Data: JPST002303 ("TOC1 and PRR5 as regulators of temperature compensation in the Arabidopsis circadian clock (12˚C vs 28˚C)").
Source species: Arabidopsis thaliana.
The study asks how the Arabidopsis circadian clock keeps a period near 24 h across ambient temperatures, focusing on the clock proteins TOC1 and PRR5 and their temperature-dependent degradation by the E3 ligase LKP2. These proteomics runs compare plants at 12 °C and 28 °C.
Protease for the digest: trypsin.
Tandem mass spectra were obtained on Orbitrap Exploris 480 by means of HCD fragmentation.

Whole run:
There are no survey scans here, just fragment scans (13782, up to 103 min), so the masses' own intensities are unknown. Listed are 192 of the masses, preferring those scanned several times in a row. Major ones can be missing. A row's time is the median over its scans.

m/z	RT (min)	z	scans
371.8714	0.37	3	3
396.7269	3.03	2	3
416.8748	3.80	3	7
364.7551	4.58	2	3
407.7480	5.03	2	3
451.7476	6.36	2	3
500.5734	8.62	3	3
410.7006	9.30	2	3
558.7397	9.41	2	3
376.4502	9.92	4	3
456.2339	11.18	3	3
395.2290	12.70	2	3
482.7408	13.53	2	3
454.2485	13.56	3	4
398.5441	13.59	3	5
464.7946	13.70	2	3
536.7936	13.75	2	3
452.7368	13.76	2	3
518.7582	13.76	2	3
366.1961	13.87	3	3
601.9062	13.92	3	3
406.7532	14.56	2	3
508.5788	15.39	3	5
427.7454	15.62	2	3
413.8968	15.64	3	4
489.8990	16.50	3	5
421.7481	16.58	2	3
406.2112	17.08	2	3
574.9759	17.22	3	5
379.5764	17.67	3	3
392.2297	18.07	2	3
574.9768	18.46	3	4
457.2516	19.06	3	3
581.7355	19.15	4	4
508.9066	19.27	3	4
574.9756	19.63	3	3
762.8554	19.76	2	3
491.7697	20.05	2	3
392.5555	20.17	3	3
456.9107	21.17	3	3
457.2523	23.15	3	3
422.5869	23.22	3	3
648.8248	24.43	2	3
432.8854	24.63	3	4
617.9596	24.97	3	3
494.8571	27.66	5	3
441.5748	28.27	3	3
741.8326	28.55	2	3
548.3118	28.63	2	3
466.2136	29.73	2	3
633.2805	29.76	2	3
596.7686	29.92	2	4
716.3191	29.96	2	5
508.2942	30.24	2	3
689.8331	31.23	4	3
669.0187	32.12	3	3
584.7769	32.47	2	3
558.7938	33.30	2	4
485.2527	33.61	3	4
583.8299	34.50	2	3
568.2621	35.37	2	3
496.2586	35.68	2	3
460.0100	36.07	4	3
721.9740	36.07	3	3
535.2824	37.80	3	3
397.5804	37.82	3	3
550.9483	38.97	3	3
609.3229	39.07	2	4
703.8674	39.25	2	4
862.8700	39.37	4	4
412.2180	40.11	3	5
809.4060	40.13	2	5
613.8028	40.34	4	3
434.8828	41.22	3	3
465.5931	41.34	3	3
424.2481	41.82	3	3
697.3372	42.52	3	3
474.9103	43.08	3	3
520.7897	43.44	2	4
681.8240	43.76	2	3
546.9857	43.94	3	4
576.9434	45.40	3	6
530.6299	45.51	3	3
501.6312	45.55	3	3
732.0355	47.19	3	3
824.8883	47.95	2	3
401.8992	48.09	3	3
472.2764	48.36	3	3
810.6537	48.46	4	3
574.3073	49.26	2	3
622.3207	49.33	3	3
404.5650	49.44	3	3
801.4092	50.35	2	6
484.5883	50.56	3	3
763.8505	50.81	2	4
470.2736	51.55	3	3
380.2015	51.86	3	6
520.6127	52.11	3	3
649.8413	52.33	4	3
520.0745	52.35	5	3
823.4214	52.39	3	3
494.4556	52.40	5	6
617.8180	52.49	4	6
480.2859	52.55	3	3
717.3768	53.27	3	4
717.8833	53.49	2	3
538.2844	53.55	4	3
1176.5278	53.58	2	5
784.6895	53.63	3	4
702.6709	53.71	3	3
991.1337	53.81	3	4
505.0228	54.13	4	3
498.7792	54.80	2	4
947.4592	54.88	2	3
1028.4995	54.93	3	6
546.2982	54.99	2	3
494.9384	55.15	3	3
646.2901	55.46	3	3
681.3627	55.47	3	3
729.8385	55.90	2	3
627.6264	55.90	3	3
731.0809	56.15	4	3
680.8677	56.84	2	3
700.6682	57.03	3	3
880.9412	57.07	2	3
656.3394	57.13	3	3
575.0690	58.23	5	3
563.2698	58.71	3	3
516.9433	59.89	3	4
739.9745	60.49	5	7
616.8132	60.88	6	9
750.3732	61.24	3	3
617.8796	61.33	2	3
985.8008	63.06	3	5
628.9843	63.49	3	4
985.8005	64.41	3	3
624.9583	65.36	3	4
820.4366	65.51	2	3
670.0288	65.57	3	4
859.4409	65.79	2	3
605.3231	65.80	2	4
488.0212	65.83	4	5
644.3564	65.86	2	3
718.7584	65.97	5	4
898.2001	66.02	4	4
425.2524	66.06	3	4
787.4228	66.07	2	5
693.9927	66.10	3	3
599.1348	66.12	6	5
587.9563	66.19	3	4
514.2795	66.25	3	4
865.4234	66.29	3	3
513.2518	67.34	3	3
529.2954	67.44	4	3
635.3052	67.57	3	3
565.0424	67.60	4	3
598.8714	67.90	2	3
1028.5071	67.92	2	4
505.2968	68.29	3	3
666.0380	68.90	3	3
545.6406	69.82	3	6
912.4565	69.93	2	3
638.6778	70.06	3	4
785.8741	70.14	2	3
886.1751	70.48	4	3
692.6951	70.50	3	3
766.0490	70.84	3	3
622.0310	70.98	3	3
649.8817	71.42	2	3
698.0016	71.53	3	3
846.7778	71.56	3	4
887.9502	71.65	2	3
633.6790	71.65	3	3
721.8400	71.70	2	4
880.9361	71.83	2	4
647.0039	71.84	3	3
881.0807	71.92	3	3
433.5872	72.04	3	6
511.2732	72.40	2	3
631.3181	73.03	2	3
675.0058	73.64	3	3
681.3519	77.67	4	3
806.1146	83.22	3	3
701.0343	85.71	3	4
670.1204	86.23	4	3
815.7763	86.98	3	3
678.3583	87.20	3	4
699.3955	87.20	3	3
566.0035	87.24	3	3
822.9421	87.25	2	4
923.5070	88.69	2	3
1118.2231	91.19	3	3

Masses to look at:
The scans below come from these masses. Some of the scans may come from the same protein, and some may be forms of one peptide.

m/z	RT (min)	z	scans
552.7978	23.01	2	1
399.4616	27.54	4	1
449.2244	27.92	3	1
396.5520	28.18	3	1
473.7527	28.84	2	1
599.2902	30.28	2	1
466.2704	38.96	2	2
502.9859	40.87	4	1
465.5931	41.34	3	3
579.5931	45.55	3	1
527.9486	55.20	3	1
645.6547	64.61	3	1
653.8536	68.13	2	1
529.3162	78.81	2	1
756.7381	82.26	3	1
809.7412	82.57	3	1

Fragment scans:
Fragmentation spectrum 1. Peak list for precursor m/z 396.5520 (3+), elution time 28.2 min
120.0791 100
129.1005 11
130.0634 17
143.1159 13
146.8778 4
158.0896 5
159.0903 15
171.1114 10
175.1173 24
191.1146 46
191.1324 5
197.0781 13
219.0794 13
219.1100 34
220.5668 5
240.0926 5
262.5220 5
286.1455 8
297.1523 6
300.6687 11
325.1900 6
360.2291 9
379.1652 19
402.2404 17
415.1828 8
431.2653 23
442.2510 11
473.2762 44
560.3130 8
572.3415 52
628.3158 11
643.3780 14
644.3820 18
Putative peptide: RVWWEAGKR
Probability correct: 99%
Protein: Large ribosomal subunit protein bL28c (RPL28, O22795)
Explained peaks: 120.08 = b2-NH3++ | 158.09 = y1-NH3 | 159.09 = imm W | 175.12 = y1 | 360.23 = y3 | 431.27 = y4 | 442.25 = b3 | 560.31 = y5 | 628.32 = b4
Probable co-eluting peptide: FAVAVQR (2+, m/z 395.73): 219.11 = b2 | 402.24 = y3 | 473.28 = y4 | 572.34 = y5 | 643.38 = y6

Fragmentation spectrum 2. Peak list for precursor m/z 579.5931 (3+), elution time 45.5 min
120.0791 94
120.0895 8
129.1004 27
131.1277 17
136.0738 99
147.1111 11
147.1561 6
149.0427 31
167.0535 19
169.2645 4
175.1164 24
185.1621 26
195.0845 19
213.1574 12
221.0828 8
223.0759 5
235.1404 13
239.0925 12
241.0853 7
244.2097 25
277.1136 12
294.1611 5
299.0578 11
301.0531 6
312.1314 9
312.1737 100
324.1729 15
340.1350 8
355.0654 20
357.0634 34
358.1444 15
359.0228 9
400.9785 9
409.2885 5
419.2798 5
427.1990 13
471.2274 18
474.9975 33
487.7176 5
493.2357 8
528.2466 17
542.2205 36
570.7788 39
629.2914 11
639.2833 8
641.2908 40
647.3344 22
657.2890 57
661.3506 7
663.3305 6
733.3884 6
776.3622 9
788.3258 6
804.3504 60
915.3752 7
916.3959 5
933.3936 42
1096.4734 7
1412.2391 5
Putative peptide: HGYIGEFEYVDDHR
Probability correct: 99%
Protein: Small ribosomal subunit protein uS8z/uS8w (RPS15AA, P42798) (or a close relative)
Explained peaks: 120.08 = imm F | 136.07 = imm Y | 175.12 = y1 | 195.08 = b2 | 277.11 = EF internal | 294.16 = y2-H2O | 312.17 = y2 | 340.14 = b3-H2O | 358.14 = b3 | 427.20 = y3 | 471.23 = b4 | 528.25 = b5 | 542.22 = y4 | 629.29 = a6 | 639.28 = b6-H2O | 641.29 = y5 | 657.29 = b6 | 804.35 = y6 | 933.39 = b8

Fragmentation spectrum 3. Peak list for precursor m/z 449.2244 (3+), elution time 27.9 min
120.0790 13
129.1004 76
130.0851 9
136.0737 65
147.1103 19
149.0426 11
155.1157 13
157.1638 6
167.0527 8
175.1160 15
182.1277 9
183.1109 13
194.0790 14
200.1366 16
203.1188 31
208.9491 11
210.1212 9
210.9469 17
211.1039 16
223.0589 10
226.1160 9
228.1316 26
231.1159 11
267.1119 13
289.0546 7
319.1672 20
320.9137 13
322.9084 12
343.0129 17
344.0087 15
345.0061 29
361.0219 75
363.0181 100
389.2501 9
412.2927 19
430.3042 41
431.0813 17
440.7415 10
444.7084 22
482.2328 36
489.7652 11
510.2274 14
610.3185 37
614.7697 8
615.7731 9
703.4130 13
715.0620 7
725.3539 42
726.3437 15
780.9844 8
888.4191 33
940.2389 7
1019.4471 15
Putative peptide: VQVMYDKYSGR
Probability correct: 99%
Protein: Clustered mitochondria protein homolog (AT9943_LOCUS13402, A0A7G2EQQ3)
Explained peaks: 136.07 = imm Y | 175.12 = y1 | 200.14 = a2 | 210.12 = b2-H2O | 211.10 = b2-NH3 | 228.13 = b2 | 319.17 = y3 | 444.71 = y7++ | 482.23 = y4 | 510.23 = y8++ | 610.32 = y5 | 725.35 = y6 | 888.42 = y7 | 1019.45 = y8

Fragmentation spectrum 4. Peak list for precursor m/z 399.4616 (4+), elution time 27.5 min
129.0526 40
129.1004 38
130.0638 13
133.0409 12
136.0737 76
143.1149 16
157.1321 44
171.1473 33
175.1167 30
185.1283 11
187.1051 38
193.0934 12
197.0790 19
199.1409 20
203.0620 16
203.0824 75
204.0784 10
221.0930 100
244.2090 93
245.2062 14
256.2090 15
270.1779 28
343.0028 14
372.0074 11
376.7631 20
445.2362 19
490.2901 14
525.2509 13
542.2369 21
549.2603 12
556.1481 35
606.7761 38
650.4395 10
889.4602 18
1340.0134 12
Putative peptide: VVAIYC[Carbamidomethyl]DEDKVKR
Probability correct: 99%
Protein: T10O22.4 (Q9LM39)
Explained peaks: 133.04 = imm C(cam) | 136.07 = imm Y | 171.15 = a2 | 175.12 = y1 | 199.14 = b2 | 270.18 = b3 | 445.24 = y7++ | 525.25 = y8++ | 606.78 = y9++ | 889.46 = y7

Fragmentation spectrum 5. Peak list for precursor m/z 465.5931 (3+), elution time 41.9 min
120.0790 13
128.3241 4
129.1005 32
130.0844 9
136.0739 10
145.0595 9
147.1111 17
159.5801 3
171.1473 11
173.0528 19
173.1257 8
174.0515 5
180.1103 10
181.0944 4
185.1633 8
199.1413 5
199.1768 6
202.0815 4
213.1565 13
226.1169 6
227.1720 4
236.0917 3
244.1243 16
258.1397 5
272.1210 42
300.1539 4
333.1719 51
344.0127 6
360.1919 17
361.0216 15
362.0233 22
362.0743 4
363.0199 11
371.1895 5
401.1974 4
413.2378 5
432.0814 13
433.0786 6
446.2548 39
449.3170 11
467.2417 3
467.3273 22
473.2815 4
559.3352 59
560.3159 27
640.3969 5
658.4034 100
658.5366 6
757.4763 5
Putative peptide: DALIDAAAHKIEK
Probability correct: 90%
Protein: Phospholipid-transporting ATPase (AT9943_LOCUS12241, A0A7G2ELZ2)
Explained peaks: 129.10 = y1-H2O | 130.08 = y1-NH3 | 147.11 = y1 | 258.14 = y2-H2O | 300.15 = b3 | 413.24 = b4 | 560.32 = b11++

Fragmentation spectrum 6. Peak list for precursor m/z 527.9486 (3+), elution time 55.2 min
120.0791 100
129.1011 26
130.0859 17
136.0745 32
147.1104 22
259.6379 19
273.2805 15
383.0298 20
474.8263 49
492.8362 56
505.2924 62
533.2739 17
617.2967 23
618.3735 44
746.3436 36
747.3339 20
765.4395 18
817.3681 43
Putative peptide: M[Oxidation]REIAEAFLGTTVK
Probability correct: 90%
Protein: Heat shock 70 kDa protein 2 (HSP70-2, P22954)
Explained peaks: 120.08 = imm F | 129.10 = y1-H2O | 130.09 = y1-NH3 | 147.11 = y1 | 505.29 = y5 | 617.30 = b5 | 618.37 = y6 | 746.34 = b6 | 765.44 = y7 | 817.37 = b7

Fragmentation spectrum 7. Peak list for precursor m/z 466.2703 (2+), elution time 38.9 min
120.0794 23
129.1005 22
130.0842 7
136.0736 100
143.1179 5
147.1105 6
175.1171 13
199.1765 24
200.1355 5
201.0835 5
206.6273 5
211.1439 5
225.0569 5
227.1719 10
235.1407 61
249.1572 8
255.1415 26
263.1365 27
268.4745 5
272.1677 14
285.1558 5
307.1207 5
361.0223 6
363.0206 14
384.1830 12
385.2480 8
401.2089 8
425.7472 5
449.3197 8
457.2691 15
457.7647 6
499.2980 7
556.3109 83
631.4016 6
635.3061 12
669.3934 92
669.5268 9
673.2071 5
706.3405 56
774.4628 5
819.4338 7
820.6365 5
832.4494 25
Putative peptide: VYIGNIPR
Probability correct: 99%
Protein: Clustered mitochondria protein homolog (AT9943_LOCUS13402, A0A7G2EQQ3)
Explained peaks: 136.07 = imm Y | 175.12 = y1 | 235.14 = a2 | 255.14 = y2-NH3 | 263.14 = b2 | 272.17 = y2 | 385.25 = y3 | 457.27 = precursor-H2O++ | 499.30 = y4 | 556.31 = y5 | 669.39 = y6 | 832.45 = y7

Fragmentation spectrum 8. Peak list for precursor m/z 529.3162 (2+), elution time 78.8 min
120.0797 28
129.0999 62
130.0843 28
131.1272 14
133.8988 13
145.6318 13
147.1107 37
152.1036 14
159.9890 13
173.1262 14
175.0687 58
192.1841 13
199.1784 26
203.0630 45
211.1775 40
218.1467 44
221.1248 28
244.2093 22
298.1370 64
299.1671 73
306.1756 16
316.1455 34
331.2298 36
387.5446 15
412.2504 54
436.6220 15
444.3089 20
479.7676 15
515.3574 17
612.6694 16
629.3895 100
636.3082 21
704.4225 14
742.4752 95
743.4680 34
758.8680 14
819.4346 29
Putative peptide: DSLINALLAK
Probability correct: 99%
Protein: Trihelix transcription factor GT-3b (GT-3B, O80450)
Explained peaks: 129.10 = y1-H2O | 130.08 = y1-NH3 | 147.11 = y1 | 175.07 = a2 | 203.06 = b2 | 218.15 = y2 | 298.14 = b3-H2O | 299.17 = INA internal | 316.15 = b3 | 331.23 = y3 | 412.25 = LINA internal | 444.31 = y4 | 629.39 = y6 | 742.48 = y7

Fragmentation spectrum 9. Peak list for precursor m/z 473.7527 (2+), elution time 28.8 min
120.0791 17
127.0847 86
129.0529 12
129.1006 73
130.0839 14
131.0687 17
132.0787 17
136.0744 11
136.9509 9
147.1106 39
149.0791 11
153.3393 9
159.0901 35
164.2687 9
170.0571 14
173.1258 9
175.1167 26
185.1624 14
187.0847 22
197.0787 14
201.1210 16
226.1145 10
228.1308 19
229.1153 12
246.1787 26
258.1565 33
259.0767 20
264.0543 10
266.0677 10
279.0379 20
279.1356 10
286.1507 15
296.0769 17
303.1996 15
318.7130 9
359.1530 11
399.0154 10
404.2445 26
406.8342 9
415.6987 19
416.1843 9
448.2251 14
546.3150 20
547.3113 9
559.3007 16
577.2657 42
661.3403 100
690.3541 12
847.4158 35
Putative peptide: VWDAATGVK
Probability correct: 99%
Protein: Protein TOPLESS (TPL, Q94AI7) (or a close relative)
Explained peaks: 129.10 = y1-H2O | 130.08 = y1-NH3 | 147.11 = y1 | 159.09 = imm W | 246.18 = y2 | 258.16 = a2 | 286.15 = b2 | 303.20 = y3 | 359.15 = DAAT internal | 404.24 = y4 | 415.70 = y8-NH3++ | 546.32 = y6 | 661.34 = y7 | 847.42 = y8

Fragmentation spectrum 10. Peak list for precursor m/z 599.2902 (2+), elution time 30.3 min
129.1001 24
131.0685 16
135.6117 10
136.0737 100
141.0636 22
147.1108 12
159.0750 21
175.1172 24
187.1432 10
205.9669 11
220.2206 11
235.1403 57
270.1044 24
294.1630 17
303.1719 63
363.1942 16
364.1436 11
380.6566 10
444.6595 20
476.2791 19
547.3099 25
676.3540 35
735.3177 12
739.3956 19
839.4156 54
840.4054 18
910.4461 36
Putative peptide: ASEAYEALSTR
Probability correct: 99%
Protein: Mitochondrial outer membrane import complex protein METAXIN (MTX1, O64471)
Explained peaks: 136.07 = imm Y | 141.06 = b2-H2O | 159.08 = b2 | 175.12 = y1 | 270.10 = b3-H2O | 363.19 = y3 | 364.14 = EAY internal | 476.28 = y4 | 547.31 = y5 | 676.35 = y6 | 839.42 = y7 | 910.45 = y8

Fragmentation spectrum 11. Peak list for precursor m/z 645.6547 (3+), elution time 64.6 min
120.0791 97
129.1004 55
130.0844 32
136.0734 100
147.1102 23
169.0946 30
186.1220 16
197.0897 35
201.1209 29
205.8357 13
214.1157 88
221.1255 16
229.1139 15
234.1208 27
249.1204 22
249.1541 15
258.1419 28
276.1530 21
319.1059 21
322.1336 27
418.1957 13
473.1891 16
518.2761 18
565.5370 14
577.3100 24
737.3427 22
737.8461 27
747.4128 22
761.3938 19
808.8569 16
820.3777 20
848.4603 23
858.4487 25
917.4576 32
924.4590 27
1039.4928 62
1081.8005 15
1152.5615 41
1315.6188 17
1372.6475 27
Putative peptide: VNFTTGYIDYDKLEEK
Probability correct: 90%
Protein: Serine hydroxymethyltransferase 4 (SHM4, O23254)
Explained peaks: 120.08 = imm F | 129.10 = y1-H2O | 130.08 = y1-NH3 | 136.07 = imm Y | 147.11 = y1 | 186.12 = a2 | 197.09 = b2-NH3 | 201.12 = ID-CO internal | 214.12 = b2 | 221.13 = FT-CO internal | 229.11 = ID internal | 249.12 = FT internal | 258.14 = y2-H2O | 276.15 = y2 | 322.13 = TGY internal | 518.28 = y4 | 737.34 = y12++ | 737.85 = y12++ 13C | 761.39 = y6 | 924.46 = y7 | 1039.49 = y8 | 1152.56 = y9 | 1315.62 = y10 | 1372.65 = y11

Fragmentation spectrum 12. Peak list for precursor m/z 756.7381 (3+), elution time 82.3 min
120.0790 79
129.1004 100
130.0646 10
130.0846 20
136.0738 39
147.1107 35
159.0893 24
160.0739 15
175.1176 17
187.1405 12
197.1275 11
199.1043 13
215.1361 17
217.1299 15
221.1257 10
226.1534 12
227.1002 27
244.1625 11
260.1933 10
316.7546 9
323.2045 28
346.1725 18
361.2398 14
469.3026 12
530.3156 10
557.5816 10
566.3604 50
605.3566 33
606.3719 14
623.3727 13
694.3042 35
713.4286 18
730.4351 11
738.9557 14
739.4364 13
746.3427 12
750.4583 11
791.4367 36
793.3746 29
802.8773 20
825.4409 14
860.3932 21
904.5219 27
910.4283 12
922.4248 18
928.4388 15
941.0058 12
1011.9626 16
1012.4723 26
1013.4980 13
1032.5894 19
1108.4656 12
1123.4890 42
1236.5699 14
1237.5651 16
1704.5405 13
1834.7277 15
Putative peptide: RFTDSSVQSDIKLWPFTLK
Probability correct: 99%
Protein: Heat shock 70 kDa protein 3 (HSP70-3, O65719)
Explained peaks: 120.08 = imm F | 129.10 = y1-H2O | 130.08 = y1-NH3 | 147.11 = y1 | 159.09 = imm W | 260.19 = y2 | 346.17 = PFT internal | 361.24 = y3 | 605.36 = y5 | 694.30 = b6 | 791.44 = y6 | 793.37 = b7 | 904.52 = y7 | 1123.49 = b10 | 1236.57 = b11 | 1237.57 = b11 13C

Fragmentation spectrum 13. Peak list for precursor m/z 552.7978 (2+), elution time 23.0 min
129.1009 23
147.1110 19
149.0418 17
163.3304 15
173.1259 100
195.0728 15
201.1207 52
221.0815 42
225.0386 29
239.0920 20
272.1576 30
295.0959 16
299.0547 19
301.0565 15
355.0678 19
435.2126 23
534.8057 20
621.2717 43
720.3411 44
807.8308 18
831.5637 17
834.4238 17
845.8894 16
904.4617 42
Putative peptide: TVALVGESGSGK
Probability correct: 99%
Protein: ABC transporter B family member 4 (ABCB4, O80725) (or a close relative)
Explained peaks: 129.10 = y1-H2O | 147.11 = y1 | 173.13 = a2 | 201.12 = b2 | 272.16 = b3 | 435.21 = y5 | 621.27 = y7 | 720.34 = y8 | 904.46 = y10

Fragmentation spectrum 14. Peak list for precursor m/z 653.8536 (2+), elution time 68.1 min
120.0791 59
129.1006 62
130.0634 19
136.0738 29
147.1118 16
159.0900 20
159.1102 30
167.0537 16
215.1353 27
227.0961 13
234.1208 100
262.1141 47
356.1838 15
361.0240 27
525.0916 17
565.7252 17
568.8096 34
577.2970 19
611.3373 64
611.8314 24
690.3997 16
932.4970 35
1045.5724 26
Putative peptide: NFINQITETVK
Probability correct: 90%
Protein: PRA1 family protein B4 (PRA1B4, O80915)
Explained peaks: 120.08 = imm F | 129.10 = y1-H2O | 147.11 = y1 | 215.14 = IT internal | 234.12 = a2 | 262.11 = b2 | 690.40 = y6 | 932.50 = y8 | 1045.57 = y9

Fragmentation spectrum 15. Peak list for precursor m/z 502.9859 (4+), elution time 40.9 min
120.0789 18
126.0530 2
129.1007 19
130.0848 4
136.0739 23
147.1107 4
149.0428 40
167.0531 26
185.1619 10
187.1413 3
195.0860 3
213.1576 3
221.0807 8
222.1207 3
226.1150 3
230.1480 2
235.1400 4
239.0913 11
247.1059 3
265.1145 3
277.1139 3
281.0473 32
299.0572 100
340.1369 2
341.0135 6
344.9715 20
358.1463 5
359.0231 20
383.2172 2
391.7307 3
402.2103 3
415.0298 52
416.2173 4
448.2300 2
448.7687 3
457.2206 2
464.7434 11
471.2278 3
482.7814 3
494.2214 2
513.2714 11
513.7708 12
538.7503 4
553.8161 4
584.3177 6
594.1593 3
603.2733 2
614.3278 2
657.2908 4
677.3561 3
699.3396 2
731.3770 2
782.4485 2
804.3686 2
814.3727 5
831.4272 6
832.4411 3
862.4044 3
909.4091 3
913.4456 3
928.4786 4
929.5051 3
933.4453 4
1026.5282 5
Against scan 2, this peptide measures about 272.16 Da heavier. The peaks in common include that scan's b2, b3, b4 and b6. Shifted by that mass: scan 2's y2 to 584.32 (y5 here), y3 to 699.34 (y6 here), y4 to 814.37 (y7 here), y5 to 913.45 (y8 here).
Putative peptide: HGYIGEFEYVDDHRSGK
Probability correct: 99%
Protein: Small ribosomal subunit protein uS8z/uS8w (RPS15AA, P42798) (or a close relative)
Explained peaks: 120.08 = imm F | 129.10 = y1-H2O | 130.08 = y1-NH3 | 136.07 = imm Y | 147.11 = y1 | 195.09 = b2 | 340.14 = b3-H2O | 358.15 = b3 | 457.22 = y8++ | 471.23 = b4 | 538.75 = y9++ | 584.32 = y5 | 603.27 = y10++ | 657.29 = b6 | 699.34 = y6 | 804.37 = b7 | 814.37 = y7 | 913.45 = y8

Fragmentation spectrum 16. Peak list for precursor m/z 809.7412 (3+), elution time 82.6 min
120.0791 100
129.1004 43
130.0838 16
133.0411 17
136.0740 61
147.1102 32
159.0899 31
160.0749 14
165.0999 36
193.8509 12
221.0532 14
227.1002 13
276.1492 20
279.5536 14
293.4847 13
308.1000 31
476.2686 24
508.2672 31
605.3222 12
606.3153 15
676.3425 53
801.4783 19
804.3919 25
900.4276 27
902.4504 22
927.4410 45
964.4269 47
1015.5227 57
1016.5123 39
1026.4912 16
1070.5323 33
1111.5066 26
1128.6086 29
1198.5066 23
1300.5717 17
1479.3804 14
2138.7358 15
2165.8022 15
Putative peptide: FC[Carbamidomethyl]VLRPELITSFC[Carbamidomethyl]QAESLEK
Probability correct: 90%
Protein: Clustered mitochondria protein homolog (AT9943_LOCUS13402, A0A7G2EQQ3)
Explained peaks: 120.08 = imm F | 129.10 = y1-H2O | 130.08 = y1-NH3 | 133.04 = imm C(cam) | 147.11 = y1 | 227.10 = PE internal | 276.15 = y2 | 308.10 = b2 | 476.27 = y4 | 508.27 = b8++ | 605.32 = y5 | 606.32 = b10-H2O++ | 676.34 = y6 | 804.39 = y7 | 902.45 = b7 | 964.43 = y8 | 1015.52 = b8 | 1111.51 = y9 | 1128.61 = b9 | 1198.51 = y10

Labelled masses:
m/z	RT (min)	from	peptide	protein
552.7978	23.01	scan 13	TVALVGESGSGK	ABCB4 (or a close relative)
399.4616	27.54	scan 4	VVAIYC[Carbamidomethyl]DEDKVKR	T10O22.4 (Q9LM39)
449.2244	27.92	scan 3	VQVMYDKYSGR	Clustered mitochondria protein homolog (A0A7G2EQQ3)
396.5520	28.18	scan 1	RVWWEAGKR	RPL28
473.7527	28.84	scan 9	VWDAATGVK	TPL (or a close relative)
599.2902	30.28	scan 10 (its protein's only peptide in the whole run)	ASEAYEALSTR	MTX1 (rests on one peptide)
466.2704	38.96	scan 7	VYIGNIPR	Clustered mitochondria protein homolog (A0A7G2EQQ3)
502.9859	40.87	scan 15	HGYIGEFEYVDDHRSGK	RPS15AA (or a close relative)
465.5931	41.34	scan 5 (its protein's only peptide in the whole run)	DALIDAAAHKIEK	Phospholipid-transporting ATPase (A0A7G2ELZ2) (rests on one peptide)
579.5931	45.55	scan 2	HGYIGEFEYVDDHR	RPS15AA (or a close relative)
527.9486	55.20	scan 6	M[Oxidation]REIAEAFLGTTVK	HSP70-2
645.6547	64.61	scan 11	VNFTTGYIDYDKLEEK	SHM4
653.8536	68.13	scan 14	NFINQITETVK	PRA1B4
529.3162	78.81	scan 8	DSLINALLAK	GT-3B
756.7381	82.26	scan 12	RFTDSSVQSDIKLWPFTLK	HSP70-3
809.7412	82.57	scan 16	FC[Carbamidomethyl]VLRPELITSFC[Carbamidomethyl]QAESLEK	Clustered mitochondria protein homolog (A0A7G2EQQ3)

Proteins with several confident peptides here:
- Scans 2 and 15: 2 peptides of Small ribosomal subunit protein uS8z/uS8w (RPS15AA, P42798). These scans cover residues 44-60 of its 130 residues. Each could also come from a close relative.
- Scans 3, 7 and 16: 3 peptides of Clustered mitochondria protein homolog (AT9943_LOCUS13402, A0A7G2EQQ3). These scans cover residues 702-721, 1459-1466 and 1486-1496 of its 1634 residues.